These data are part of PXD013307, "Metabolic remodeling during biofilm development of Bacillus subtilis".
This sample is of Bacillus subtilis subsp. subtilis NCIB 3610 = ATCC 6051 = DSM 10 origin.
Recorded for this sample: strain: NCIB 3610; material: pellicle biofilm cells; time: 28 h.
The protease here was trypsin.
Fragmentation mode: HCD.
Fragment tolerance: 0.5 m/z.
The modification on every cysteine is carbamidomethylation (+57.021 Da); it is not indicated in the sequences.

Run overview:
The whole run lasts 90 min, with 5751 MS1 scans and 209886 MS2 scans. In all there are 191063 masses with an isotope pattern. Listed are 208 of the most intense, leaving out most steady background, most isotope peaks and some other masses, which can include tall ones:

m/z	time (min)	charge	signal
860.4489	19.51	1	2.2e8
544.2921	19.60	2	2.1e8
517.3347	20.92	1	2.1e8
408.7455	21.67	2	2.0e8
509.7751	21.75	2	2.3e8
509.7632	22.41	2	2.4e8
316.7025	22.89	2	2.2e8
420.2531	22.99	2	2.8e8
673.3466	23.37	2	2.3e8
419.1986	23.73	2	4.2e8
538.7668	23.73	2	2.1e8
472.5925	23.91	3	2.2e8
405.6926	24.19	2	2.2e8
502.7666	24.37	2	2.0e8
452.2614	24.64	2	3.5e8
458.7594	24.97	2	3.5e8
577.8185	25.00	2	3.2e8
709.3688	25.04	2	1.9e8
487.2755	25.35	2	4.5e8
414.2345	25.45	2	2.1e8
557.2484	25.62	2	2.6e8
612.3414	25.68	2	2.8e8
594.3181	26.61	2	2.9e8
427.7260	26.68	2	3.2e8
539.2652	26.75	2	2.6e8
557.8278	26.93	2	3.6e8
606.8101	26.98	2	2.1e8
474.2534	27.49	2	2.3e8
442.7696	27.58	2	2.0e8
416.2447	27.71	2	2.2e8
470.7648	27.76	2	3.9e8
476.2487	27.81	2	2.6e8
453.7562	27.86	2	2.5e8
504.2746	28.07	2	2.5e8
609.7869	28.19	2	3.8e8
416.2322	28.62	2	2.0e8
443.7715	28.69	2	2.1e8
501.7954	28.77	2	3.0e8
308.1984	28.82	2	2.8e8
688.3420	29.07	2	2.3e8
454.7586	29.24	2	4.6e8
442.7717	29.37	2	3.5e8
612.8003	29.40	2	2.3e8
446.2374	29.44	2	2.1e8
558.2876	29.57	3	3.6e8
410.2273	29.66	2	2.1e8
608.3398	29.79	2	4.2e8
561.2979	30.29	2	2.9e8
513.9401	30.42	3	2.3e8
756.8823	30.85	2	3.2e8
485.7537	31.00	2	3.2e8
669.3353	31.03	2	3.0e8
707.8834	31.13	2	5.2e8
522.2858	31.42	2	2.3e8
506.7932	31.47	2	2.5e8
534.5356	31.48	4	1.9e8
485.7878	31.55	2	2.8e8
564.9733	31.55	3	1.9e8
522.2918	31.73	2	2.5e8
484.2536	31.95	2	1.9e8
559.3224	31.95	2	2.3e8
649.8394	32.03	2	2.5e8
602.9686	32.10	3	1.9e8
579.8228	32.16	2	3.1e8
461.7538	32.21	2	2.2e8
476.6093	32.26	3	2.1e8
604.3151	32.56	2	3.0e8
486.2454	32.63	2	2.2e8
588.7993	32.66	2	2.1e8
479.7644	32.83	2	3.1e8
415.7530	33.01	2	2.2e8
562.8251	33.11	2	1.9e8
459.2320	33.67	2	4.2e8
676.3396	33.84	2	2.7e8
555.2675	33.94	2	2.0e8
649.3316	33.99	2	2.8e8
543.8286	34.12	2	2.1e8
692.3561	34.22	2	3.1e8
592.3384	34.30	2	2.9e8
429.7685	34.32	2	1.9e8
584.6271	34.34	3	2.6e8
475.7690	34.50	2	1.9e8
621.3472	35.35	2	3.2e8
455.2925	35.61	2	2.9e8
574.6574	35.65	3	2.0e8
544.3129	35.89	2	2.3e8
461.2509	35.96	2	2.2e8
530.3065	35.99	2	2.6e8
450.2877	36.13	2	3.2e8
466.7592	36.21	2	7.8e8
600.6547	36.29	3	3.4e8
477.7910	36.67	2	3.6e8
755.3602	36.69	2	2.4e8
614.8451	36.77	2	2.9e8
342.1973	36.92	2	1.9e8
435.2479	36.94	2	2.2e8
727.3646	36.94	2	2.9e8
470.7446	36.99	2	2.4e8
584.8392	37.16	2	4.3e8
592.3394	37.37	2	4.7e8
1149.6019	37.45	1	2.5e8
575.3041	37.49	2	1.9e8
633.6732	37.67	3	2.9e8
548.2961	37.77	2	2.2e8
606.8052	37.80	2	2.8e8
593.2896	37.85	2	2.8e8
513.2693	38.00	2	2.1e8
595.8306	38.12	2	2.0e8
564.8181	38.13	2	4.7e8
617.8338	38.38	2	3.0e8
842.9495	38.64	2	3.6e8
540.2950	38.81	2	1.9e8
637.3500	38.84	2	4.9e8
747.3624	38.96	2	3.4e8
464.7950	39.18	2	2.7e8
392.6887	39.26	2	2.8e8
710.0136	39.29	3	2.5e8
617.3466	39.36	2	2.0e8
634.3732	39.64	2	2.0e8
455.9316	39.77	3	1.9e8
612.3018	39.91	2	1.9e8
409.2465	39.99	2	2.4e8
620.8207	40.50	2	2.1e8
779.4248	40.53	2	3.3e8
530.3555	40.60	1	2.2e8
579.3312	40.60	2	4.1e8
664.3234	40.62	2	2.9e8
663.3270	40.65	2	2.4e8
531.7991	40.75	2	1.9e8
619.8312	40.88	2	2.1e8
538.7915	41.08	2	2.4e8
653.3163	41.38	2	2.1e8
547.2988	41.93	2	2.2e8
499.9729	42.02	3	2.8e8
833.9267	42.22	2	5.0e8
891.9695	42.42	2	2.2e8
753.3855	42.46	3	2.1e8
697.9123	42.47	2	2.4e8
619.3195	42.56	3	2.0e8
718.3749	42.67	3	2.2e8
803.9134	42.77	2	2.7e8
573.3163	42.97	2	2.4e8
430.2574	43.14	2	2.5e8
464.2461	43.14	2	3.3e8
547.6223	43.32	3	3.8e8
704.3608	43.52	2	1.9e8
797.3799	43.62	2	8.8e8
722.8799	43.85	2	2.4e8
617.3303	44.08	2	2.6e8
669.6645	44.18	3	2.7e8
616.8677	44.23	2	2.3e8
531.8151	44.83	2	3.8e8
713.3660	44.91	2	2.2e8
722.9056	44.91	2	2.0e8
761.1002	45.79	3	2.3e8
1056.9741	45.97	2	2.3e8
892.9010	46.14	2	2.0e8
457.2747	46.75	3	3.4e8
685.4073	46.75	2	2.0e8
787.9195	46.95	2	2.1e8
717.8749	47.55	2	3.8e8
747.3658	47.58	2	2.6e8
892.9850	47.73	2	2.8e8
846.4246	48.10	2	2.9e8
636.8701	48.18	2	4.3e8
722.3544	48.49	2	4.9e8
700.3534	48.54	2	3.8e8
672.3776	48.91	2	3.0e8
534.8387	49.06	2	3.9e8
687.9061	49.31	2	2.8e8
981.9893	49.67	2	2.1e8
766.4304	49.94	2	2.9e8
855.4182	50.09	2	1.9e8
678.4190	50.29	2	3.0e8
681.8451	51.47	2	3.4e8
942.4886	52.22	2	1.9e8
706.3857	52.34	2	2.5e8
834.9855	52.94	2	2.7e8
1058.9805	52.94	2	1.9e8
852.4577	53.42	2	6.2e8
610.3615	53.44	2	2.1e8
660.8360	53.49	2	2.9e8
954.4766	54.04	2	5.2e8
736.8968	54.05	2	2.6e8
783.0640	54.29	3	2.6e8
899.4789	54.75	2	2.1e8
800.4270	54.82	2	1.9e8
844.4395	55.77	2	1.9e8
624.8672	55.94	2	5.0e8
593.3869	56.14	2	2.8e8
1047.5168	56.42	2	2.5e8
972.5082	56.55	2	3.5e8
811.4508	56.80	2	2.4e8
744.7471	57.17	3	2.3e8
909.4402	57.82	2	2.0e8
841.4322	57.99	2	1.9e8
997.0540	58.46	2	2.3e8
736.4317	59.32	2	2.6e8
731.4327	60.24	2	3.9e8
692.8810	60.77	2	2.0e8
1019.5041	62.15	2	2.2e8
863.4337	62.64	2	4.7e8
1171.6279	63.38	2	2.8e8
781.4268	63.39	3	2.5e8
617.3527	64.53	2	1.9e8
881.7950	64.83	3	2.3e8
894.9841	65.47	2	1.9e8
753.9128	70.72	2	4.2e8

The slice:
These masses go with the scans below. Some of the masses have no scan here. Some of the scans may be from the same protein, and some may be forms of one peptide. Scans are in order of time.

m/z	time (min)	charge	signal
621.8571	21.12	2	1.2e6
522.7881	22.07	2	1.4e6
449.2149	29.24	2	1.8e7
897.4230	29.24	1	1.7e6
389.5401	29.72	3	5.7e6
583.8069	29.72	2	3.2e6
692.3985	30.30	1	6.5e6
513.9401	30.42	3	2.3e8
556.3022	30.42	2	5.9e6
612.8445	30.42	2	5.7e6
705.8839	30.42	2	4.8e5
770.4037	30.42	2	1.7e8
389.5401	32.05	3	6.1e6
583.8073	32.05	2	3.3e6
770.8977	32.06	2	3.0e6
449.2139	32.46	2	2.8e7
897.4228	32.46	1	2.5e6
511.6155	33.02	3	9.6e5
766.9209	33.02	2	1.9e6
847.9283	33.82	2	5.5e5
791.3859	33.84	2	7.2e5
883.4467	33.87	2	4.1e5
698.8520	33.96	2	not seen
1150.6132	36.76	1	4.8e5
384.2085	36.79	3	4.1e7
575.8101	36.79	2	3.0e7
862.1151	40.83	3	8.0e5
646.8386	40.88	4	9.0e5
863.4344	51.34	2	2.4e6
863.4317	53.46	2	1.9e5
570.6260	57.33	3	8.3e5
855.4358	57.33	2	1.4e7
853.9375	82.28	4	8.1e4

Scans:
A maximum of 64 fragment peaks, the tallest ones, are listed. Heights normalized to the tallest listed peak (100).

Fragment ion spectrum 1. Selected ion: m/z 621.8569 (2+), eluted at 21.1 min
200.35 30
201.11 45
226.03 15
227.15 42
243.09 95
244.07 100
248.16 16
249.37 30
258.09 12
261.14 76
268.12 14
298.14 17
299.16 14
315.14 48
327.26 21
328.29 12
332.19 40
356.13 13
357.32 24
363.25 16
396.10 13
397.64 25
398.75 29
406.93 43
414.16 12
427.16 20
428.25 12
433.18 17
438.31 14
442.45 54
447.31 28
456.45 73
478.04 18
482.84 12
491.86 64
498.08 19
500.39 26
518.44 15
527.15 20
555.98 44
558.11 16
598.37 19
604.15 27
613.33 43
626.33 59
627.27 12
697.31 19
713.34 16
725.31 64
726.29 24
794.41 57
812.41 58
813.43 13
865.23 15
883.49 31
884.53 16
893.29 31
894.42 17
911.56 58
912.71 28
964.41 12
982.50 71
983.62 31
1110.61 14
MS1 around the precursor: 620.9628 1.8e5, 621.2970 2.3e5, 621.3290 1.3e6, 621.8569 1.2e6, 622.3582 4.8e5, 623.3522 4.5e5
Best hit: K[+70.0419]KEAVVSVAQN
Chance of being right: 0.45
Could also be: KK[+70.0419]EAVVSVAQN [0.45]
Protein: Ketol-acid reductoisomerase (NADP(+)) (ilvC, P37253)
Peak labels, taking the likeliest candidate:
261.14 y2+ +QN
332.19 y3+ +A
518.44 y5+ +SV
327.26 b2+ +K[+70.0419]K
527.15 b4+ +EA
626.33 b5+ +V
725.31 b6+ +V
812.41 b7+ +S
406.93 b7++
911.56 b8+ +V
982.50 b9+ +A
491.86 b9++
1110.61 b10+ +Q
555.98 b10++
243.09 y2-H2O+
414.16 y4-NH3+
438.31 b3-H2O+
794.41 b7-H2O+
964.41 b9-H2O+
456.45 b3+ or b8++
627.27 b5+ M+1
726.29 b6+ M+1
813.43 b7+ M+1
912.71 b8+ M+1
983.62 b9+ M+1

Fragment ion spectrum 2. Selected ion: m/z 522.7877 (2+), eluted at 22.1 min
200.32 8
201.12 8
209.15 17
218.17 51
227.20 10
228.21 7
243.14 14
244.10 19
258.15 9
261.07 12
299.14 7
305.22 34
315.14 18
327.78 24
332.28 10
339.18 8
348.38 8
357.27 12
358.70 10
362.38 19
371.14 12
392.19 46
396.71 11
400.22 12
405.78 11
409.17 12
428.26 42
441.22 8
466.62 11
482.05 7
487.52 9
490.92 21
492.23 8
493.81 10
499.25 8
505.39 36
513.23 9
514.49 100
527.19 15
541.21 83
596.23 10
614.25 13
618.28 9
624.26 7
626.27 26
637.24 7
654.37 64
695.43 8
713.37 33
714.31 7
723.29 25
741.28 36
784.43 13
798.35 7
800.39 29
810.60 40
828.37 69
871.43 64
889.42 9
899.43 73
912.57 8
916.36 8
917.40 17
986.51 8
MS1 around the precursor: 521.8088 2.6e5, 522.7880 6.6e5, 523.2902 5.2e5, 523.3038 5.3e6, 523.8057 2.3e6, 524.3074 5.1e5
Best hit: KEAVVSVAQN
Chance of being right: 0.99
Could also be: none
Protein: Ketol-acid reductoisomerase (NADP(+)) (ilvC, P37253)
Peak labels:
261.07 y2+ +QN
332.28 y3+ +A
916.36 y9+
258.15 b2+ +KE
428.26 b4+ +AV
527.19 b5+ +V
614.25 b6+ +S
713.37 b7+ +V
784.43 b8+ +A
912.57 b9+ +Q
243.14 y2-H2O+
244.10 y2-NH3+
315.14 y3-NH3+
596.23 b6-H2O+
695.43 b7-H2O+
400.22 a4+
714.31 b7+ M+1

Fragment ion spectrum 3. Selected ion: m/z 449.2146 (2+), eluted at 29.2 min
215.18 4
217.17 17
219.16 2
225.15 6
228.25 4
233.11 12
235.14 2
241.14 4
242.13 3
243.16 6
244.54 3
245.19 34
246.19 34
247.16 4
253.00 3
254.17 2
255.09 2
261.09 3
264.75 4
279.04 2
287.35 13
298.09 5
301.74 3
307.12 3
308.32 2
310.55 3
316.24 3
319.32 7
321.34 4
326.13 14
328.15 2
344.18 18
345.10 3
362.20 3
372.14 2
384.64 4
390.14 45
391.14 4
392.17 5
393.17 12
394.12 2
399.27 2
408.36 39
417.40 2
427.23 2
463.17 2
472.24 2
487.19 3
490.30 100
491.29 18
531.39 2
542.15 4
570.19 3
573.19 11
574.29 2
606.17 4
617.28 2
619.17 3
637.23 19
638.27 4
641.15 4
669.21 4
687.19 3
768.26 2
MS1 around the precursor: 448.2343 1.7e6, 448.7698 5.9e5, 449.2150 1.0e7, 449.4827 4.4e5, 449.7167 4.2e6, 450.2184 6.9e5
Best hit: EMM[+15.9949]PFVK
Chance of being right: 0.95
Could also be: none
Protein: Ketol-acid reductoisomerase (NADP(+)) (ilvC, P37253)
Peak labels:
246.19 y2+ +VK
393.17 y3+ +F
490.30 y4+ +P
637.23 y5+ +M[+15.9949]
261.09 b2+ +EM
408.36 b3+ +M[+15.9949]
243.16 b2-H2O+
390.14 b3-H2O+
487.19 b4-H2O+
233.11 a2+
391.14 b3-H2O+ M+1
394.12 y3+ M+1
491.29 y4+ M+1
638.27 y5+ M+1

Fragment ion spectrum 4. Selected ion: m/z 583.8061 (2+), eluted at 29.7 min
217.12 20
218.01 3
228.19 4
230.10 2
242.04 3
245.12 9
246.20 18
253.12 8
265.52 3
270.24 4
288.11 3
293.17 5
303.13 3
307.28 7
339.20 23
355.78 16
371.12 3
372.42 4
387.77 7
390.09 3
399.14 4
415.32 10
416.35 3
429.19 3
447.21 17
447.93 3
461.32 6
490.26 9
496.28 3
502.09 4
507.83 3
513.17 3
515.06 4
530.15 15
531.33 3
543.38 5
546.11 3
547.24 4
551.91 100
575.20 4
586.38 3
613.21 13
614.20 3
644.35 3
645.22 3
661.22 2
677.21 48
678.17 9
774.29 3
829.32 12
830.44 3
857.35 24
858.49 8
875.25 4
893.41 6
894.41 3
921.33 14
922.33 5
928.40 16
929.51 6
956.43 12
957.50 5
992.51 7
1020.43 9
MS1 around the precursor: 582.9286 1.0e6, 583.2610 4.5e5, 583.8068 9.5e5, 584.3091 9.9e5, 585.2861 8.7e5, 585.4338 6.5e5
Compared with scan 3, this peptide measures about 269.18 Da heavier. Shared peaks include that scan's y2+ and y4+. Shifted by that mass: that scan's b2+ to 530.15 (b4+ here), b3+ to 677.21 (b5+ here).
Best hit: LREMM[+15.9949]PFVK
Chance of being right: 0.80
Could also be: LREM[+15.9949]MPFVK [0.15]
Protein: Ketol-acid reductoisomerase (NADP(+)) (ilvC, P37253)
Peak labels, taking the likeliest candidate:
246.20 y2+ +VK
490.26 y4+ +PF
270.24 b2+ +LR
399.14 b3+ +E
530.15 b4+ +M
677.21 b5+ +M[+15.9949]
339.20 b5++
774.29 b6+ +P
921.33 b7+ +F
1020.43 b8+ +V
228.19 y2-H2O+
253.12 b2-NH3+
513.17 b4-NH3+
242.04 a2+
371.12 a3+
893.41 a7+
531.33 b4+ M+1
678.17 b5+ M+1
922.33 b7+ M+1

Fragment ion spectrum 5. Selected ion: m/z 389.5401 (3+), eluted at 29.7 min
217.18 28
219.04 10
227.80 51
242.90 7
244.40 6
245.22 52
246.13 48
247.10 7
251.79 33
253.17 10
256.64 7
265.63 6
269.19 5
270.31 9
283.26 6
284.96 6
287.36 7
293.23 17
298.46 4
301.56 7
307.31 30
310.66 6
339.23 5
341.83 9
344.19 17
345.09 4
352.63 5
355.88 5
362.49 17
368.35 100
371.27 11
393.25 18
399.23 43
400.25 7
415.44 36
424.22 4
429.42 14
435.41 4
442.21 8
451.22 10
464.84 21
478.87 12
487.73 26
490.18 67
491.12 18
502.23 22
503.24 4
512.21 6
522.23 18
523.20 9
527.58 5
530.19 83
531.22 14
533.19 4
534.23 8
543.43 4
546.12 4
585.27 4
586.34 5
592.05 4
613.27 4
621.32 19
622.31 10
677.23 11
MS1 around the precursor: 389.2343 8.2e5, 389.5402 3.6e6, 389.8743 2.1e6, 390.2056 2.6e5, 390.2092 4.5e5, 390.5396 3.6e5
Relative to scan 3, this peptide measures about 269.18 Da heavier. The peaks in common include that scan's y3+ and y4+. Moved by the same mass: scan 3's b2+ to 530.19 (b4+ here), b3+ to 677.23 (b5+ here).
Best hit: LREMM[+15.9949]PFVK
Chance of being right: 0.70
Could also be: LREM[+15.9949]MPFVK [0.25]
Protein: Ketol-acid reductoisomerase (NADP(+)) (ilvC, P37253)
Peak labels, taking the likeliest candidate:
393.25 y3+ +FVK
490.18 y4+ +P
399.23 b3+ +LRE
530.19 b4+ +M
265.63 b4++
677.23 b5+ +M[+15.9949]
339.23 b5++
512.21 b4-H2O+
371.27 a3+
400.25 b3+ M+1
491.12 y4+ M+1
531.22 b4+ M+1

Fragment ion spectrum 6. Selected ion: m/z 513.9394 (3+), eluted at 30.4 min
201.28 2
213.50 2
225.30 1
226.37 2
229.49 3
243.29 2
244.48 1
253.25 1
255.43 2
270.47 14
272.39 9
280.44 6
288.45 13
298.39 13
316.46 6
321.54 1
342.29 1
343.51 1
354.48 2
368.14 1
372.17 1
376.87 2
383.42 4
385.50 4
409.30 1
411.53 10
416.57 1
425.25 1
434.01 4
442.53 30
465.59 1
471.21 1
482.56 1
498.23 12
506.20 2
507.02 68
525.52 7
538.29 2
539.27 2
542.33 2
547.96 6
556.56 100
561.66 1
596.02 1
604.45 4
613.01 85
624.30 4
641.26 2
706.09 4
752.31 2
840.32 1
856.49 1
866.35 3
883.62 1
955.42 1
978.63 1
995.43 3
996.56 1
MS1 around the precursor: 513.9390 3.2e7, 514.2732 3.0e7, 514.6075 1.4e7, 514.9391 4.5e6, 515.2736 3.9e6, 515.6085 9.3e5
Best hit: EWIVENQVNRPR
Chance of being right: 0.99
Could also be: none
Protein: Ketol-acid reductoisomerase (NADP(+)) (ilvC, P37253)
Peak labels:
272.39 y2+ +PR
385.50 y6++
442.53 y7++ +N
507.02 y8++ +E
556.56 y9++ +V
613.01 y10++ +I
706.09 y11++ +W
624.30 y5-NH3+
995.43 y8-NH3+
498.23 y8-NH3++ or y8-H2O++
996.56 y8-NH3+ M+1

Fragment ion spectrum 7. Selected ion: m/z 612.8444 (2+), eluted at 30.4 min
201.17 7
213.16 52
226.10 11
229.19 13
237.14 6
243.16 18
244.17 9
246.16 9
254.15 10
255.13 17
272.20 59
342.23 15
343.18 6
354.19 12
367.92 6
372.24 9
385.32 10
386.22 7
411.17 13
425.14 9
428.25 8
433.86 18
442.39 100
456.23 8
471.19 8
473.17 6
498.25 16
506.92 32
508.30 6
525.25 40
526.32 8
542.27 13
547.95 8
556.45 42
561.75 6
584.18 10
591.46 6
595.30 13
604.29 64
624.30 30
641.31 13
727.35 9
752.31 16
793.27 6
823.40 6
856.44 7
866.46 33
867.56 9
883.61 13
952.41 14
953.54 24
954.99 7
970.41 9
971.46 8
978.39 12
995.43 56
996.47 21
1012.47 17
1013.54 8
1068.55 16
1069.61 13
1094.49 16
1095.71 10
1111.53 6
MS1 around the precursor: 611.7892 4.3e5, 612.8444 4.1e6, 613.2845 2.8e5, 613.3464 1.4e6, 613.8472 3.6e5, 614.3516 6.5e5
Compared with scan 6, the neutral mass is about 315.12 Da lighter. The two peak together, so the shorter may have broken off the longer in the ion source. Recurring here: scan 6's y2+, y6++, y7++, y8++ and y9++.
Best hit: IVENQVNRPR
Chance of being right: 0.99
Could also be: none
Protein: Ketol-acid reductoisomerase (NADP(+)) (ilvC, P37253)
Peak labels:
272.20 y2+ +PR
542.27 y4+ +NR
641.31 y5+ +V
385.32 y6++ +Q
883.61 y7+ +N
442.39 y7++
1012.47 y8+ +E
506.92 y8++
1111.53 y9+ +V
556.45 y9++
213.16 b2+ +IV
342.23 b3+ +E
456.23 b4+ +N
584.18 b5+ +Q
953.54 b8+ +VNR
254.15 y2-H2O+
255.13 y2-NH3+
411.17 y3-NH3+
525.25 y4-NH3+
866.46 y7-NH3+
526.32 y4-NH3+ M+1
867.56 y7-NH3+ M+1
1013.54 y8+ M+1

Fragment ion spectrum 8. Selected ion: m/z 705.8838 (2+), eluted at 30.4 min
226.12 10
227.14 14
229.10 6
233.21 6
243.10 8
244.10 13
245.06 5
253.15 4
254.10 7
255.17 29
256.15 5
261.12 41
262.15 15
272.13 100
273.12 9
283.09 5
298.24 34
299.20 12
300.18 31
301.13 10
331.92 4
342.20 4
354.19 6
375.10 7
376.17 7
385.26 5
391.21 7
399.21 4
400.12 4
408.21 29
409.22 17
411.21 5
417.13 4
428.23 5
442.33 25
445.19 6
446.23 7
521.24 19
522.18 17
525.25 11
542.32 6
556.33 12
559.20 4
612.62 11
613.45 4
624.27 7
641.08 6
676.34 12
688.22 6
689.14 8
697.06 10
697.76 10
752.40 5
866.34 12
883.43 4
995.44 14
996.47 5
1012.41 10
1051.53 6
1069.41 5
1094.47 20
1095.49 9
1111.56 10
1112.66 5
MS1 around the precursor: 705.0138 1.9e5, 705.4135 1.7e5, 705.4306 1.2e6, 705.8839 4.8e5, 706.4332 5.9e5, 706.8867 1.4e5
Against scan 6, the neutral mass is about 129.04 Da lighter. The two peak together, so the shorter may have broken off the longer in the ion source. Recurring here: scan 6's y6++, y7++ and y9++.
Best hit: WIVENQVNRPR
Chance of being right: 0.99
Could also be: none
Protein: Ketol-acid reductoisomerase (NADP(+)) (ilvC, P37253)
Peak labels:
428.23 y3+ +RPR
542.32 y4+ +N
385.26 y6++ +QV
883.43 y7+ +N
442.33 y7++
1012.41 y8+ +E
1111.56 y9+ +V
556.33 y9++
300.18 b2+ +WI
399.21 b3+ +V
254.10 y2-H2O+
255.17 y2-NH3+
411.21 y3-NH3+
525.25 y4-NH3+
866.34 y7-NH3+
995.44 y8-NH3+
1094.47 y9-NH3+
272.13 y2+ or a2+
697.06 p-H2O++
996.47 y8-NH3+ M+1
1095.49 y9-NH3+ M+1
1112.66 y9+ M+1

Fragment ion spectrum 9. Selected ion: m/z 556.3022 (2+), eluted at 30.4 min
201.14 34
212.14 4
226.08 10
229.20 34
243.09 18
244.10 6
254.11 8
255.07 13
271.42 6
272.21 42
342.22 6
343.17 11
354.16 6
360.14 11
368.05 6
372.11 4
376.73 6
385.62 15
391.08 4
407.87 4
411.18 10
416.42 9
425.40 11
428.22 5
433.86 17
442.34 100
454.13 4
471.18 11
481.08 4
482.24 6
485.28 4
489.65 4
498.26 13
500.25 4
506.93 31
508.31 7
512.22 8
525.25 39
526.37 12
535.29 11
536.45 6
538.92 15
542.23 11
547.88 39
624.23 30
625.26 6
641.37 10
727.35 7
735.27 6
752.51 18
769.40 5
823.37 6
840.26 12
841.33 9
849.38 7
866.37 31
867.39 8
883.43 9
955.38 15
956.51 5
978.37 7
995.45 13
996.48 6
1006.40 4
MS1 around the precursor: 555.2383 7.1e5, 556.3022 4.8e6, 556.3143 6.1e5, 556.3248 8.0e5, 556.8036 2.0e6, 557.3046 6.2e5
Against scan 7, this peptide measures about 113.08 Da lighter. The two peak together, so the shorter may have broken off the longer in the ion source. Recurring here: that scan's y2+, y4+, y5+, y7+, y7++ and y8++. Shifted by that mass: scan 7's b3+ to 229.20 (b2+ here), b4+ to 343.17 (b3+ here), b5+ to 471.18 (b4+ here), b8+ to 840.26 (b7+ here).
Best hit: VENQVNRPR
Chance of being right: 0.99
Could also be: none
Protein: Ketol-acid reductoisomerase (NADP(+)) (ilvC, P37253)
Peak labels:
272.21 y2+ +PR
428.22 y3+ +R
542.23 y4+ +N
641.37 y5+ +V
769.40 y6+ +Q
883.43 y7+ +N
442.34 y7++
506.93 y8++ +E
229.20 b2+ +VE
343.17 b3+ +N
471.18 b4+ +Q
840.26 b7+ +VNR
254.11 y2-H2O+
255.07 y2-NH3+
411.18 y3-NH3+
624.23 y5-NH3+
995.45 y8-NH3+
454.13 b4-NH3+
823.37 b7-NH3+
201.14 a2+
625.26 y5-NH3+ M+1
996.48 y8-NH3+ M+1

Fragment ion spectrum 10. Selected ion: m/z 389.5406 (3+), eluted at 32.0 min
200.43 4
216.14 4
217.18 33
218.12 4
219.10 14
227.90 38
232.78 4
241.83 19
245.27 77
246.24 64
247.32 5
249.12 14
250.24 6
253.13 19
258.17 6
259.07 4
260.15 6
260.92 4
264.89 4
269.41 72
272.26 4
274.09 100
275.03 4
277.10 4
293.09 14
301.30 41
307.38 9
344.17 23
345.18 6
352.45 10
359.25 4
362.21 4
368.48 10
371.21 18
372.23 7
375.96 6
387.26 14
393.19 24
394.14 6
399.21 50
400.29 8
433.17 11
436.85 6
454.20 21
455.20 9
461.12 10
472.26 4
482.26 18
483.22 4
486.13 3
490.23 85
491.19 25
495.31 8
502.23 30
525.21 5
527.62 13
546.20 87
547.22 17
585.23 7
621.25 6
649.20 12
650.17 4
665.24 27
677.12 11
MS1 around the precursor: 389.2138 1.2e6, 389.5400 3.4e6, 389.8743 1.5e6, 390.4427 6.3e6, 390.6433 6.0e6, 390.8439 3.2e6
Relative to scan 3, this peptide measures about 269.19 Da heavier. Shared peaks include scan 3's y3+ and y4+. Shifted by that mass: that scan's b3+ to 677.12 (b5+ here).
Best hit: LREM[+15.9949]MPFVK
Chance of being right: 0.98
Could also be: none
Protein: Ketol-acid reductoisomerase (NADP(+)) (ilvC, P37253)
Peak labels:
393.19 y3+ +FVK
490.23 y4+ +P
621.25 y5+ +M
399.21 b3+ +LRE
546.20 b4+ +M[+15.9949]
274.09 b4++
677.12 b5+ +M
461.12 b7++ +PF
253.13 b2-NH3+
371.21 a3+
394.14 y3+ M+1
400.29 b3+ M+1
491.19 y4+ M+1
547.22 b4+ M+1

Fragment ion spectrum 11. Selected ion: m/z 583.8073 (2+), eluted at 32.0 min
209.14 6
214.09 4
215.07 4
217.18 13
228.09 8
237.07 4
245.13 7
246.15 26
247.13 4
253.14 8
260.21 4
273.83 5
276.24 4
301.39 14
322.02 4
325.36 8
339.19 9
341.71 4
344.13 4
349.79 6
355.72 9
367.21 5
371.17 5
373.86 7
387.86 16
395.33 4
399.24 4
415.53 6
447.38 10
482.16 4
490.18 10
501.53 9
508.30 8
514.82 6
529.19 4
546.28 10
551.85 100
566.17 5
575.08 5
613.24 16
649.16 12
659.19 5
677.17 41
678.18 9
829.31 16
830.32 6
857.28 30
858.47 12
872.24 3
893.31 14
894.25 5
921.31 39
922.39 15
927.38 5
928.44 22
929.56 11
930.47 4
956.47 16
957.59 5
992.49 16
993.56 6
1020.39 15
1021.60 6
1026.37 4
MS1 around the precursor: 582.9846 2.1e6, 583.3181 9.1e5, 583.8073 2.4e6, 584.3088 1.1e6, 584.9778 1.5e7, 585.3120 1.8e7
The same neutral mass as scan 10, at another charge and at about the same time. Recurring here: scan 10's b3+, b4+, b5+ and y4+.
Best hit: LREM[+15.9949]MPFVK
Chance of being right: 0.95
Could also be: none
Protein: Ketol-acid reductoisomerase (NADP(+)) (ilvC, P37253)
Peak labels:
246.15 y2+ +VK
490.18 y4+ +PF
399.24 b3+ +LRE
546.28 b4+ +M[+15.9949]
677.17 b5+ +M
339.19 b5++
921.31 b7+ +PF
1020.39 b8+ +V
228.09 y2-H2O+
253.14 b2-NH3+
529.19 b4-NH3+
659.19 b5-H2O+
371.17 a3+
893.31 a7+
678.18 b5+ M+1
922.39 b7+ M+1

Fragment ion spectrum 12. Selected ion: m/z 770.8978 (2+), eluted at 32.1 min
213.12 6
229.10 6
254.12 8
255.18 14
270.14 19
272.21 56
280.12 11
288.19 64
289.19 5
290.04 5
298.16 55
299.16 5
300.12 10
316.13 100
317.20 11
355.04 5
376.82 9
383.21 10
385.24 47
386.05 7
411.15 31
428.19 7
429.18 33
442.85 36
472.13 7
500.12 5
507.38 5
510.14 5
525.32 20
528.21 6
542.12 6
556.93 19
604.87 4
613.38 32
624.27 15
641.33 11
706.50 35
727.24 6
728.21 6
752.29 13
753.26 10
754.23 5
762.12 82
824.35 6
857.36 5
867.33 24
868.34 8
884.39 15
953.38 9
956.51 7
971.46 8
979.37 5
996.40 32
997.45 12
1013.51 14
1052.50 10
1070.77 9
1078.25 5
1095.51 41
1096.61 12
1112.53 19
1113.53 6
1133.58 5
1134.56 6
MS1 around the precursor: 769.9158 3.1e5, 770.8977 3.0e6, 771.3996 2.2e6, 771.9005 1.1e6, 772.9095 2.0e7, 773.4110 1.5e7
Compared with scan 6, this peptide measures about 0.98 Da heavier. Shared peaks include that scan's y2+, y6++, y7++, y8++, y9++, y10++ and y11++.
Best hit: EWIVEN[+0.9840]QVNRPR
Chance of being right: 0.55
Could also be: EWIVENQ[+0.9840]VNRPR [0.35]; EWIVENQVN[+0.9840]RPR [0.10]
Protein: Ketol-acid reductoisomerase (NADP(+)) (ilvC, P37253)
Peak labels, taking the likeliest candidate:
272.21 y2+ +PR
428.19 y3+ +R
641.33 y5+ +VN
385.24 y6++ +Q
884.39 y7+ +N[+0.9840]
442.85 y7++
1013.51 y8+ +E
507.38 y8++
1112.53 y9+ +V
556.93 y9++
613.38 y10++ +I
706.50 y11++ +W
316.13 b2+ +EW
429.18 b3+ +I
528.21 b4+ +V
1113.53 b9+
254.12 y2-H2O+
255.18 y2-NH3+
525.32 y4-NH3+
624.27 y5-NH3+
867.33 y7-NH3+
298.16 b2-H2O+
411.15 b3-H2O+
510.14 b4-H2O+
288.19 a2+
971.46 a8+
1095.51 b9-H2O+ or y9-NH3+
762.12 p-H2O++
868.34 y7-NH3+ M+1

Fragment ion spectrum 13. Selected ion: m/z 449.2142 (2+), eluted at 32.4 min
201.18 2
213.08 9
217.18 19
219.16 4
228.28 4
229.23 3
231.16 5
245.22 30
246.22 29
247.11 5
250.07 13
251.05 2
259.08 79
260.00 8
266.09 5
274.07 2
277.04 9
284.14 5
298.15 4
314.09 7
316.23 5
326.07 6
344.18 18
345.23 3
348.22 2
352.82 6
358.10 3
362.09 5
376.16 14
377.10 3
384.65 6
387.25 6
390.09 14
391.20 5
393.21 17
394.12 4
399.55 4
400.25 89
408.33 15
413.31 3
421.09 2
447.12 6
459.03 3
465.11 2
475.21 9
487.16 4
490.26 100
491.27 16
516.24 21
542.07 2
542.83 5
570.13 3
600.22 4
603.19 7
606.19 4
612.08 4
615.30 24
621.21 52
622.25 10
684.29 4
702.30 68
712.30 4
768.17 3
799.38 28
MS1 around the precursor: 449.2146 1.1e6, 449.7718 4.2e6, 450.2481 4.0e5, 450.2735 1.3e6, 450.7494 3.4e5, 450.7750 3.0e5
Compared with scan 10, this peptide measures about 269.19 Da lighter. Shared peaks include scan 10's y3+, y4+ and y5+. Moved by the same mass: that scan's b4+ to 277.04 (b2+ here).
Best hit: EM[+15.9949]MPFVK
Chance of being right: 0.99
Could also be: none
Protein: Ketol-acid reductoisomerase (NADP(+)) (ilvC, P37253)
Peak labels:
393.21 y3+ +FVK
490.26 y4+ +P
621.21 y5+ +M
277.04 b2+ +EM[+15.9949]
376.16 y3-NH3+
259.08 b2-H2O+
390.09 b3-H2O+
487.16 b4-H2O+
377.10 y3-NH3+ M+1
394.12 y3+ M+1
491.27 y4+ M+1
622.25 y5+ M+1

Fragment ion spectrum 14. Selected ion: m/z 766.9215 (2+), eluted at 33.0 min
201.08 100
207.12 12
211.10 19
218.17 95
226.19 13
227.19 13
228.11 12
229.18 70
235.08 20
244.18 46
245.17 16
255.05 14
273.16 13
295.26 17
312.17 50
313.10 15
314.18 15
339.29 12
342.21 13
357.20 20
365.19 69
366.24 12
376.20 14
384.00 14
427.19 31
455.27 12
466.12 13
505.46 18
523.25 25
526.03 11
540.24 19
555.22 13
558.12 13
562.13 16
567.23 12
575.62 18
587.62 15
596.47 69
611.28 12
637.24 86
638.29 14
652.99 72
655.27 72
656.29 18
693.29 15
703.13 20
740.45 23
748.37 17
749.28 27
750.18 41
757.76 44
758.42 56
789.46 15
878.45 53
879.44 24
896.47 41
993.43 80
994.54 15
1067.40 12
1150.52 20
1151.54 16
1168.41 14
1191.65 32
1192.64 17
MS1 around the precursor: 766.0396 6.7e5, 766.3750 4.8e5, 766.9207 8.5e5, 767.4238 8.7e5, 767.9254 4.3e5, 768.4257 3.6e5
Best hit: EVLK[+70.0419]DIQNGTFAK
Chance of being right: 0.90
Could also be: none
Protein: Ketol-acid reductoisomerase (NADP(+)) (ilvC, P37253)
Peak labels:
218.17 y2+ +AK
365.19 y3+ +F
466.12 y4+ +T
637.24 y6+ +NG
878.45 y8+ +IQ
993.43 y9+ +D
1191.65 y10+ +K[+70.0419]
596.47 y10++
652.99 y11++ +L
229.18 b2+ +EV
342.21 b3+ +L
540.24 b4+ +K[+70.0419]
655.27 b5+ +D
896.47 b7+ +IQ
1067.40 b9+ +NG
748.37 y7-NH3+
211.10 b2-H2O+
1150.52 b10-H2O+
201.08 a2+
740.45 a6+
523.25 y5+ or b4-NH3+
757.76 p-H2O++
366.24 y3+ M+1
656.29 b5+ M+1
994.54 y9+ M+1
1192.64 y10+ M+1

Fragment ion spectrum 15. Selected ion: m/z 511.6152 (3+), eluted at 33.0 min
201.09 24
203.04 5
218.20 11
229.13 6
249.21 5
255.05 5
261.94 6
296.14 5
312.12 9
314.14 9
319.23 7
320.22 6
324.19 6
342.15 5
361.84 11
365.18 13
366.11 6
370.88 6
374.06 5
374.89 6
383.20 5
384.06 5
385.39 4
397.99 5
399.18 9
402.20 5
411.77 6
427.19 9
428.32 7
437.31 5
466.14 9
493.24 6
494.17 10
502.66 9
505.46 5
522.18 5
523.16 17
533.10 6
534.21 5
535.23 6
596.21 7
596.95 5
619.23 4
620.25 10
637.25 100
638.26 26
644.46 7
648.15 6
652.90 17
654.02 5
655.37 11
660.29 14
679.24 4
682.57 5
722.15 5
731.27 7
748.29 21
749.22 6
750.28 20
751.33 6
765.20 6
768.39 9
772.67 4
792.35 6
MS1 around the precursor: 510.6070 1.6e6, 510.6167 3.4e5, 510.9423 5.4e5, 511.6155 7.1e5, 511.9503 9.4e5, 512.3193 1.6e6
Same neutral mass as scan 14, in a different charge state and at about the same time. Recurring here: that scan's b2+, b3+, b5+, y2+, y3+, y4+, y6+ and y11++.
Best hit: EVLK[+70.0419]DIQNGTFAK
Chance of being right: 0.90
Could also be: none
Protein: Ketol-acid reductoisomerase (NADP(+)) (ilvC, P37253)
Peak labels:
218.20 y2+ +AK
365.18 y3+ +F
466.14 y4+ +T
523.16 y5+ +G
637.25 y6+ +N
765.20 y7+ +Q
652.90 y11++
229.13 b2+ +EV
342.15 b3+ +L
655.37 b5+ +K[+70.0419]D
768.39 b6+ +I
620.25 y6-NH3+
748.29 y7-NH3+
314.14 a3+
201.09 a2+ or y2-NH3+
638.26 y6+ M+1
749.22 y7-NH3+ M+1

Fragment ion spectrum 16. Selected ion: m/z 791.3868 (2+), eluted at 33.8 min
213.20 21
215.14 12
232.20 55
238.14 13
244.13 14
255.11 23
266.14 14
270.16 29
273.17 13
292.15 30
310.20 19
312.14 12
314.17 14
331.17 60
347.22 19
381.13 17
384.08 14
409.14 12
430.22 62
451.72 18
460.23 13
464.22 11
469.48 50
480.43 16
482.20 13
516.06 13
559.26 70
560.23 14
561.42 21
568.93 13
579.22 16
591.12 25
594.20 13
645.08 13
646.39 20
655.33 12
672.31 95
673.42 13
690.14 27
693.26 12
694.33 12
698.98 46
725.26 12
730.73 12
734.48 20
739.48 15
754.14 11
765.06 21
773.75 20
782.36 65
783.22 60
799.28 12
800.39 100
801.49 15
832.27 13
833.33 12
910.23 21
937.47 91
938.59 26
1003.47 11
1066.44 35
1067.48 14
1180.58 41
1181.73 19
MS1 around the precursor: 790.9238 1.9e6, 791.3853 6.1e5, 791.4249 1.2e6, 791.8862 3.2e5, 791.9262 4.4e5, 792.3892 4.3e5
Best hit: NASENEHQIEVVGR
Chance of being right: 0.99
Could also be: none
Protein: Ketol-acid reductoisomerase (NADP(+)) (ilvC, P37253)
Peak labels:
232.20 y2+ +GR
331.17 y3+ +V
430.22 y4+ +V
559.26 y5+ +E
672.31 y6+ +I
800.39 y7+ +Q
937.47 y8+ +H
469.48 y8++
1066.44 y9+ +E
1180.58 y10+ +N
698.98 y12++ +SE
734.48 y13++ +A
273.17 b3+ +NAS
516.06 b5+ +EN
645.08 b6+ +E
910.23 b8+ +HQ
314.17 y3-NH3+
255.11 b3-H2O+
384.08 b4-H2O+
655.33 y6-NH3+ or y11++
782.36 p-H2O++
560.23 y5+ M+1
673.42 y6+ M+1
801.49 y7+ M+1
938.59 y8+ M+1
1067.48 y9+ M+1
1181.73 y10+ M+1

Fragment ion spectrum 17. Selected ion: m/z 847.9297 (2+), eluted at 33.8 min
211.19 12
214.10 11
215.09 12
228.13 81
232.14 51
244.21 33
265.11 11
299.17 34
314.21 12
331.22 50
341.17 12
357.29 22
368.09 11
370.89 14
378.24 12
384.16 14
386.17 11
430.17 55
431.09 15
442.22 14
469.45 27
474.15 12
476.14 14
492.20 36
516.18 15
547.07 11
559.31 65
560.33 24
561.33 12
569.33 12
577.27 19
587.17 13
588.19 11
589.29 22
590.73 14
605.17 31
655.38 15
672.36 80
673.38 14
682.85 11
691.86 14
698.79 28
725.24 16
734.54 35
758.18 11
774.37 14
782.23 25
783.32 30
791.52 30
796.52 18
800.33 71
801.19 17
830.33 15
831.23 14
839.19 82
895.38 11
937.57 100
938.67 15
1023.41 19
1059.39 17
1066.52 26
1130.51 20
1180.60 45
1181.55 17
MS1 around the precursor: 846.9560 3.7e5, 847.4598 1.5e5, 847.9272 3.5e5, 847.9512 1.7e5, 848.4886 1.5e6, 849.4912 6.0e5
Against scan 16, the neutral mass is about 113.09 Da heavier. The two peak together, so the shorter may have broken off the longer in the ion source. Recurring here: scan 16's y5+, y6+, y7+, y8+, y8++, y9+, y10+ and y13++. Moved by the same mass: that scan's b3+ to 386.17 (b4+ here), b6+ to 758.18 (b7+ here), b8+ to 1023.41 (b9+ here).
Best hit: INASENEHQIEVVGR
Chance of being right: 0.99
Could also be: none
Protein: Ketol-acid reductoisomerase (NADP(+)) (ilvC, P37253)
Peak labels:
232.14 y2+ +GR
331.22 y3+ +V
430.17 y4+ +V
559.31 y5+ +E
672.36 y6+ +I
800.33 y7+ +Q
937.57 y8+ +H
469.45 y8++
1066.52 y9+ +E
1180.60 y10+ +N
734.54 y13++ +ASE
791.52 y14++ +N
228.13 b2+ +IN
299.17 b3+ +A
386.17 b4+ +S
758.18 b7+ +ENE
895.38 b8+ +H
1023.41 b9+ +Q
214.10 y2-H2O+
215.09 y2-NH3+
314.21 y3-NH3+
211.19 b2-NH3+
368.09 b4-H2O+
655.38 y6-NH3+ or y11++
839.19 p-H2O++
431.09 y4+ M+1
560.33 y5+ M+1
673.38 y6+ M+1
801.19 y7+ M+1
938.67 y8+ M+1
1181.55 y10+ M+1

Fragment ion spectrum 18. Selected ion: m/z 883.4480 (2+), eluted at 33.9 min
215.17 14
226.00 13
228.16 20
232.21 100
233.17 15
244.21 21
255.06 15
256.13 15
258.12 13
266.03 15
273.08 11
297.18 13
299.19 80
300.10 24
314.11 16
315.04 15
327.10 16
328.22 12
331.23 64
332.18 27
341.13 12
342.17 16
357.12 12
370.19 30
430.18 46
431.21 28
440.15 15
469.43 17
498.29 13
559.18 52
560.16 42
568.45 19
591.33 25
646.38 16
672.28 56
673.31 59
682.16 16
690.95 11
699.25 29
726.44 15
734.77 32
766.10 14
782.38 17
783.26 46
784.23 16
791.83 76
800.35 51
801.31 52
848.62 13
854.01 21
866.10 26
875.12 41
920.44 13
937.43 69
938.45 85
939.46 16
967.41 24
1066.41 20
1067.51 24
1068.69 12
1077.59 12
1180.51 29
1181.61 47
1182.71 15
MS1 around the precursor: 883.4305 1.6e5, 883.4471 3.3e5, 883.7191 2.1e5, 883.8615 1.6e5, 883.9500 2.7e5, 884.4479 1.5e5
Against scan 17, this peptide measures about 71.04 Da heavier. Recurring here: scan 17's y6+, y7+, y8+, y8++, y9+, y10+, y13++ and y14++. Shifted by that mass: scan 17's b2+ to 299.19 (b3+ here), b3+ to 370.19 (b4+ here).
Best hit: AINASENEHQIEVVGR
Chance of being right: 0.99
Could also be: none
Protein: Ketol-acid reductoisomerase (NADP(+)) (ilvC, P37253)
Peak labels:
232.21 y2+ +GR
331.23 y3+ +V
430.18 y4+ +V
559.18 y5+ +E
672.28 y6+ +I
800.35 y7+ +Q
937.43 y8+ +H
469.43 y8++
1066.41 y9+ +E
1180.51 y10+ +N
734.77 y13++ +ASE
791.83 y14++ +N
299.19 b3+ +AIN
370.19 b4+ +A
314.11 y3-NH3+
920.44 y8-NH3+
440.15 b5-NH3+
682.16 b7-H2O+
342.17 a4+
782.38 y7-H2O+ or y14-H2O++

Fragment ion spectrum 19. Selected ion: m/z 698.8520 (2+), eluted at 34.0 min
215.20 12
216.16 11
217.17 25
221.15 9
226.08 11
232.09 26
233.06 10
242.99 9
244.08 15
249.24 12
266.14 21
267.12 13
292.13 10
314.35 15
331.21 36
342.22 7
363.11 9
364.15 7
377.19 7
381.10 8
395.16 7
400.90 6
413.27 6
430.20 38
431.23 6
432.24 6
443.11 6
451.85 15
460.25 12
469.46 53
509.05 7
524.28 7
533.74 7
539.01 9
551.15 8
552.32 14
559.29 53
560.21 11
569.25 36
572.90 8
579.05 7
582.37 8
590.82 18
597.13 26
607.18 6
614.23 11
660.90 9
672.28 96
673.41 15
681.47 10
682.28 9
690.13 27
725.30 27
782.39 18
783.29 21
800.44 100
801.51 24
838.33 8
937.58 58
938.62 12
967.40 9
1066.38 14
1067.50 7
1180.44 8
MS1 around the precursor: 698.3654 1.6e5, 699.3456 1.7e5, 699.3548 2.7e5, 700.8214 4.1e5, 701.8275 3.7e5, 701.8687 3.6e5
Compared with scan 16, this peptide measures about 185.07 Da lighter. Shared peaks include that scan's y3+, y4+, y5+, y6+, y7+, y8+, y8++ and y10+. Shifted by that mass: scan 16's b6+ to 460.25 (b4+ here), b8+ to 725.30 (b6+ here).
Best hit: SENEHQIEVVGR
Chance of being right: 0.90
Could also be: none
Protein: Ketol-acid reductoisomerase (NADP(+)) (ilvC, P37253)
Peak labels:
232.09 y2+ +GR
331.21 y3+ +V
430.20 y4+ +V
559.29 y5+ +E
672.28 y6+ +I
800.44 y7+ +Q
400.90 y7++
937.58 y8+ +H
469.46 y8++
1180.44 y10+ +NE
590.82 y10++
217.17 b2+ +SE
460.25 b4+ +NE
597.13 b5+ +H
725.30 b6+ +Q
838.33 b7+ +I
967.40 b8+ +E
413.27 y4-NH3+
782.39 y7-H2O+
443.11 b4-NH3+
579.05 b5-H2O+
432.24 a4+
569.25 a5+
1066.38 b9+ or y9+
690.13 p-H2O++
431.23 y4+ M+1
560.21 y5+ M+1
673.41 y6+ M+1
801.51 y7+ M+1
938.62 y8+ M+1

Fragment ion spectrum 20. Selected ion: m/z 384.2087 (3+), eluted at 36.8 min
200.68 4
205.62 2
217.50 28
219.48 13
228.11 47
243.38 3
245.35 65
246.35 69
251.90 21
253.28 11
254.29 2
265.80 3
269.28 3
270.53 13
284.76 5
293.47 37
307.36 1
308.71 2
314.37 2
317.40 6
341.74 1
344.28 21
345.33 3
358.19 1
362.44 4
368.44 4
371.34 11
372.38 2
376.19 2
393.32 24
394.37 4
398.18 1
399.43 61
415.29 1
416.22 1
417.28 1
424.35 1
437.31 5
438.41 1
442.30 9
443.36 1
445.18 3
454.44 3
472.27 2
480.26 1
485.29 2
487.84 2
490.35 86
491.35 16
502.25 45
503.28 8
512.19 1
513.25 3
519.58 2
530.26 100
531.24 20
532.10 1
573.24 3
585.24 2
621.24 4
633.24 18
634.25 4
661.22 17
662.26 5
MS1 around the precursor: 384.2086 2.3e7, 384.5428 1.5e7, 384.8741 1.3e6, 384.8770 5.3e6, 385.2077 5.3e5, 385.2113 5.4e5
Compared with scan 10, this peptide measures about 16.00 Da lighter. Recurring here: that scan's b3+, y3+ and y4+. Moved by the same mass, divided by the ion's charge: scan 10's b4+ to 530.26, b4++ to 265.80, b5+ to 661.22.
Best hit: LREMMPFVK
Chance of being right: 0.99
Could also be: none
Protein: Ketol-acid reductoisomerase (NADP(+)) (ilvC, P37253)
Peak labels:
246.35 y2+ +VK
393.32 y3+ +F
490.35 y4+ +P
399.43 b3+ +LRE
530.26 b4+ +M
265.80 b4++
661.22 b5+ +M
228.11 y2-H2O+
253.28 b2-NH3+
394.37 y3+ M+1
491.35 y4+ M+1
531.24 b4+ M+1
662.26 b5+ M+1

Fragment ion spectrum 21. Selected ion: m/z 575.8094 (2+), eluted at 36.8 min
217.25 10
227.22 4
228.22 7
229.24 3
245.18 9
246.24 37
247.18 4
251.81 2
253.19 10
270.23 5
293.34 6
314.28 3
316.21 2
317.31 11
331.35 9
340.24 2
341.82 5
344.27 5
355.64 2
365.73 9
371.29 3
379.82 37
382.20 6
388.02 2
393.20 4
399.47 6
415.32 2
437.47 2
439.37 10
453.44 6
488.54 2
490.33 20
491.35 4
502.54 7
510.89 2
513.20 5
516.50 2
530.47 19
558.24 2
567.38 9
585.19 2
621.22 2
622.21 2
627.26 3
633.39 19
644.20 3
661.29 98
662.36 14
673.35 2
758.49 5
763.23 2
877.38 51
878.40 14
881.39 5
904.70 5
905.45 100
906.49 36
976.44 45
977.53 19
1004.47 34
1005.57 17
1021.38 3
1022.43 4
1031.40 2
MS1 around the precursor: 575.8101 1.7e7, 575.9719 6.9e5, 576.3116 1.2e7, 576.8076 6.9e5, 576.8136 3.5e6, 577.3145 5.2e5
Same neutral mass as scan 20, in a different charge state and at about the same time. Recurring here: that scan's b4+, b5+, y2+, y3+ and y4+.
Best hit: LREMMPFVK
Chance of being right: 0.99
Could also be: none
Protein: Ketol-acid reductoisomerase (NADP(+)) (ilvC, P37253)
Peak labels:
246.24 y2+ +VK
393.20 y3+ +F
490.33 y4+ +P
881.39 y7+ +EMM
270.23 b2+ +LR
530.47 b4+ +EM
661.29 b5+ +M
331.35 b5++
758.49 b6+ +P
379.82 b6++
905.45 b7+ +F
1004.47 b8+ +V
228.22 y2-H2O+
253.19 b2-NH3+
382.20 b3-NH3+
513.20 b4-NH3+
371.29 a3+
633.39 a5+
491.35 y4+ M+1
662.36 b5+ M+1
906.49 b7+ M+1
1005.57 b8+ M+1

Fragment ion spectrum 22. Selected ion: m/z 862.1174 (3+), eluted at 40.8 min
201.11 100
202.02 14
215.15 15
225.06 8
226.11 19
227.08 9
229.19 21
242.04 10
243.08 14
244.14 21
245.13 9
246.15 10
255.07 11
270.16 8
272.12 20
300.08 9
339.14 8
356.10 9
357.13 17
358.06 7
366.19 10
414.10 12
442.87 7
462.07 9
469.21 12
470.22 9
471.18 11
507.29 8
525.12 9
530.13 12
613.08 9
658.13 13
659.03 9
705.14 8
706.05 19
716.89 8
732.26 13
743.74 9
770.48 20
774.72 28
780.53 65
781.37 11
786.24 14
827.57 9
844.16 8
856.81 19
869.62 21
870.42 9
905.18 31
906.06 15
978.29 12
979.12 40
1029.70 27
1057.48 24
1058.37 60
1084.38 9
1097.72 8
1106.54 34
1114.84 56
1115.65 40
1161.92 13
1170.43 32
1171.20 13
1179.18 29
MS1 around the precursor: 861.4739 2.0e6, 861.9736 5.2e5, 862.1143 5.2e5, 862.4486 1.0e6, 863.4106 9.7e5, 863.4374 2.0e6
Relative to scan 6, this peptide measures about 1044.53 Da heavier. The peaks in common include scan 6's y2+, y10++ and y11++.
Best hit: DIQNGTFAK[+70.0419]EWIVENQVNRPR
Chance of being right: 0.90
Could also be: none
Protein: Ketol-acid reductoisomerase (NADP(+)) (ilvC, P37253)
Peak labels:
272.12 y2+ +PR
613.08 y10++
706.05 y11++ +W
770.48 y12++ +E
869.62 y13++ +K[+70.0419]
905.18 y14++ +A
1057.48 y17++ +GTF
1114.84 y18++ +N
229.19 b2+ +DI
357.13 b3+ +Q
471.18 b4+ +N
255.07 y2-NH3+
339.14 b3-H2O+
201.11 a2+

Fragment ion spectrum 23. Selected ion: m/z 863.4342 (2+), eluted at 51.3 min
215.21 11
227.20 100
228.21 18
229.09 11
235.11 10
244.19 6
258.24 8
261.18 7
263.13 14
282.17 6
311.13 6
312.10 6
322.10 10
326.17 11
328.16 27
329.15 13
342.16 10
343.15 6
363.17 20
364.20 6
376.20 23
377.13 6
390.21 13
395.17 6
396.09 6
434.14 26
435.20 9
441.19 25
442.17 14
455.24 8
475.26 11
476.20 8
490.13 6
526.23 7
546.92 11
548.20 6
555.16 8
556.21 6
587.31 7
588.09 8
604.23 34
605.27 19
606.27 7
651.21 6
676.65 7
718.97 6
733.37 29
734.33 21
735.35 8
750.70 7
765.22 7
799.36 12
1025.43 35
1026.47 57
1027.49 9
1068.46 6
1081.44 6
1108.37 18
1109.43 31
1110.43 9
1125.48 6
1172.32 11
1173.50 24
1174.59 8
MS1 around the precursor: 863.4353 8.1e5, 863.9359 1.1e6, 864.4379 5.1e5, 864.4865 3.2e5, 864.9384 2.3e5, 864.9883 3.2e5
Best hit: LIVDLM[+15.9949]YEEGLAGMR
Chance of being right: 0.99
Could also be: none
Protein: Ketol-acid reductoisomerase (NADP(+)) (ilvC, P37253)
Peak labels:
363.17 y3+ +GMR
434.14 y4+ +A
604.23 y6+ +GL
733.37 y7+ +E
1025.43 y9+ +YE
1172.32 y10+ +M[+15.9949]
227.20 b2+ +LI
326.17 b3+ +V
441.19 b4+ +D
526.23 a5+
364.20 y3+ M+1
435.20 y4+ M+1

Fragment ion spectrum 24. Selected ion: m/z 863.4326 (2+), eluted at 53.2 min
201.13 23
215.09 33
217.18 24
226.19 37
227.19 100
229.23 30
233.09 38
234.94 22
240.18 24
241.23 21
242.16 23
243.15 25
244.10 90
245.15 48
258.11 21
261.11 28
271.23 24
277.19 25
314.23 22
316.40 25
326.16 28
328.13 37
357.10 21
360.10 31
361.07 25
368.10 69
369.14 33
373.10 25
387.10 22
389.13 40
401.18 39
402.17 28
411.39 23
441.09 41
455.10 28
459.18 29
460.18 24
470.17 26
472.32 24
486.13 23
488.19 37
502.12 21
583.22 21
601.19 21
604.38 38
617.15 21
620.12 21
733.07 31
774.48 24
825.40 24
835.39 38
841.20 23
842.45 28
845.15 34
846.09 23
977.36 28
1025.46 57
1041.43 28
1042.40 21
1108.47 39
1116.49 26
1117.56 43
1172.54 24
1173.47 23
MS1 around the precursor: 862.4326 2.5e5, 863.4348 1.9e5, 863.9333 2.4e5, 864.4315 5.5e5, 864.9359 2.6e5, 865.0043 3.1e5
The same precursor as scan 23, but 2 min later. Shared peaks include that scan's b2+, b3+, b4+, y6+, y7+, y9+ and y10+.
Best hit: LIVDLM[+15.9949]YEEGLAGMR
Chance of being right: 0.90
Could also be: none
Protein: Ketol-acid reductoisomerase (NADP(+)) (ilvC, P37253)
Peak labels:
604.38 y6+
733.07 y7+ +E
1025.46 y9+ +YE
1172.54 y10+ +M[+15.9949]
227.19 b2+ +LI
326.16 b3+ +V
441.09 b4+ +D

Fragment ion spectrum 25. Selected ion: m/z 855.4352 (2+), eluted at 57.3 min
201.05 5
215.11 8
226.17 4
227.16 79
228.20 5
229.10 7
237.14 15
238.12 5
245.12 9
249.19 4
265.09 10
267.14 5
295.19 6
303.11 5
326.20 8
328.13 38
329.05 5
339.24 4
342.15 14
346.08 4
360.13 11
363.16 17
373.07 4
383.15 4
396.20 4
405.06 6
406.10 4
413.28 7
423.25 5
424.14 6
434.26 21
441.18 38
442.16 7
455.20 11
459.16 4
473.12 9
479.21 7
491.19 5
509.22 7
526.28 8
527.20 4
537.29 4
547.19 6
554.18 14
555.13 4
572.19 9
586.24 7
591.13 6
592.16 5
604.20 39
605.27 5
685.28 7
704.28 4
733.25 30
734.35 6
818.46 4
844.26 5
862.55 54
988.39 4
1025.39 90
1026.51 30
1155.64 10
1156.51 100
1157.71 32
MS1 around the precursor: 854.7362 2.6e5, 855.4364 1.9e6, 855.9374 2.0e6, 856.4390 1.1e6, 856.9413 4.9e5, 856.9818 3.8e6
Against scan 24, the neutral mass is about 15.99 Da lighter. The peaks in common include scan 24's b2+, b3+, b4+, y6+, y7+ and y9+. Moved by the same mass: that scan's y10+ to 1156.51.
Best hit: LIVDLMYEEGLAGMR
Chance of being right: 0.99
Could also be: none
Protein: Ketol-acid reductoisomerase (NADP(+)) (ilvC, P37253)
Peak labels:
363.16 y3+ +GMR
434.26 y4+ +A
547.19 y5+ +L
604.20 y6+ +G
733.25 y7+ +E
862.55 y8+ +E
1025.39 y9+ +Y
1156.51 y10+ +M
227.16 b2+ +LI
326.20 b3+ +V
441.18 b4+ +D
554.18 b5+ +L
685.28 b6+ +M
346.08 y3-NH3+
586.24 y6-H2O+
844.26 y8-H2O+
423.25 b4-H2O+
413.28 a4+
526.28 a5+
442.16 b4+ M+1
555.13 b5+ M+1
605.27 y6+ M+1
734.35 y7+ M+1
1026.51 y9+ M+1
1157.71 y10+ M+1

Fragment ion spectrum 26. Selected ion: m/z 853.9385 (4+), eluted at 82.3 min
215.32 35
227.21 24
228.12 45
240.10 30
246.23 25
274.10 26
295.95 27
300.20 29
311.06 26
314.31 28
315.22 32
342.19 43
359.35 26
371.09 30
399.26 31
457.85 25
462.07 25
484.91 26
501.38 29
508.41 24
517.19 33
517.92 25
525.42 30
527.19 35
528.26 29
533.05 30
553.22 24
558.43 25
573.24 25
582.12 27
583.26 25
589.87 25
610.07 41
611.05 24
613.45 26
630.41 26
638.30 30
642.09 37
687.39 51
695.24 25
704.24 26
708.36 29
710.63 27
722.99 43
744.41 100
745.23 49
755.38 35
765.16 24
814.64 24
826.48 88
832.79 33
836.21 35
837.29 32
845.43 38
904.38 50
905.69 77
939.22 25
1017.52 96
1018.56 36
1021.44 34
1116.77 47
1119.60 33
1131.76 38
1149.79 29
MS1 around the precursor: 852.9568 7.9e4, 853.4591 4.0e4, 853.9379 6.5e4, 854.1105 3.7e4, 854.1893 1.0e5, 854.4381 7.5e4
Best hit: AGVLETTFKEETETDLFGEQAVLCGGLSALVK
Chance of being right: 0.90
Could also be: none
Protein: Ketol-acid reductoisomerase (NADP(+)) (ilvC, P37253)
Peak labels:
246.23 y2+ +VK
359.35 y3+ +L
517.19 y5+ +SA
630.41 y6+ +L
687.39 y7+ +G
744.41 y8+ +G
904.38 y9+ +C
1017.52 y10+ +L
1116.77 y11+ +V
722.99 y14++ +EQA
939.22 y18++
228.12 b3+ +AGV
826.48 b15++
553.22 b6-H2O+
745.23 y8+ M+1
1018.56 y10+ M+1

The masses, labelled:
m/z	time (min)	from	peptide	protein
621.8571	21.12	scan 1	K[+70.0419]KEAVVSVAQN (site uncertain)	ilvC
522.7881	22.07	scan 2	KEAVVSVAQN	ilvC
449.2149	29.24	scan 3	EMM[+15.9949]PFVK	ilvC
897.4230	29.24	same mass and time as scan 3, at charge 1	EMM[+15.9949]PFVK	ilvC
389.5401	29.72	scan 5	LREMM[+15.9949]PFVK (site uncertain)	ilvC
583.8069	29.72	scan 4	LREMM[+15.9949]PFVK (site uncertain)	ilvC
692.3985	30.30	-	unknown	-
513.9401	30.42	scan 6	EWIVENQVNRPR	ilvC
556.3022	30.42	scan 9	VENQVNRPR	ilvC
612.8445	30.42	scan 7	IVENQVNRPR	ilvC
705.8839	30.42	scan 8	WIVENQVNRPR	ilvC
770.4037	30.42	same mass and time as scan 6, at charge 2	EWIVENQVNRPR	ilvC
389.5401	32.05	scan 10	LREM[+15.9949]MPFVK	ilvC
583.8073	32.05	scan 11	LREM[+15.9949]MPFVK	ilvC
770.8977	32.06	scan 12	EWIVEN[+0.9840]QVNRPR (site uncertain)	ilvC
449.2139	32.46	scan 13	EM[+15.9949]MPFVK	ilvC
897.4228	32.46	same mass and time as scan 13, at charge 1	EM[+15.9949]MPFVK	ilvC
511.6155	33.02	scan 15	EVLK[+70.0419]DIQNGTFAK	ilvC
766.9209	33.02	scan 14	EVLK[+70.0419]DIQNGTFAK	ilvC
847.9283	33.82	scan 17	INASENEHQIEVVGR	ilvC
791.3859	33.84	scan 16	NASENEHQIEVVGR	ilvC
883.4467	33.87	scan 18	AINASENEHQIEVVGR	ilvC
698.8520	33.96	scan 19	SENEHQIEVVGR	ilvC
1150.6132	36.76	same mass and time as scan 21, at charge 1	LREMMPFVK	ilvC
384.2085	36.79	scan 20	LREMMPFVK	ilvC
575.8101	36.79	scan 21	LREMMPFVK	ilvC
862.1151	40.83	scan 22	DIQNGTFAK[+70.0419]EWIVENQVNRPR	ilvC
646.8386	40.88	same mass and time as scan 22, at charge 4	DIQNGTFAK[+70.0419]EWIVENQVNRPR	ilvC
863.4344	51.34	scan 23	LIVDLM[+15.9949]YEEGLAGMR	ilvC
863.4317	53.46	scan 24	LIVDLM[+15.9949]YEEGLAGMR	ilvC
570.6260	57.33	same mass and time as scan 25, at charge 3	LIVDLMYEEGLAGMR	ilvC
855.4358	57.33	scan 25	LIVDLMYEEGLAGMR	ilvC
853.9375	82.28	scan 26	AGVLETTFKEETETDLFGEQAVLCGGLSALVK	ilvC

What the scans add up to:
- Scans 1, 2, 3, 4, 5, 6, 7, 8, 9, 10, 11, 12, 13, 14, 15, 16, 17, 18, 19, 20, 21, 22, 23, 24, 25 and 26: 16 peptides of Ketol-acid reductoisomerase (NADP(+)) (ilvC, P37253). These scans cover residues 176-207, 233-247, 276-300, 303-318, 320-328 and 332-342 of its 342 residues.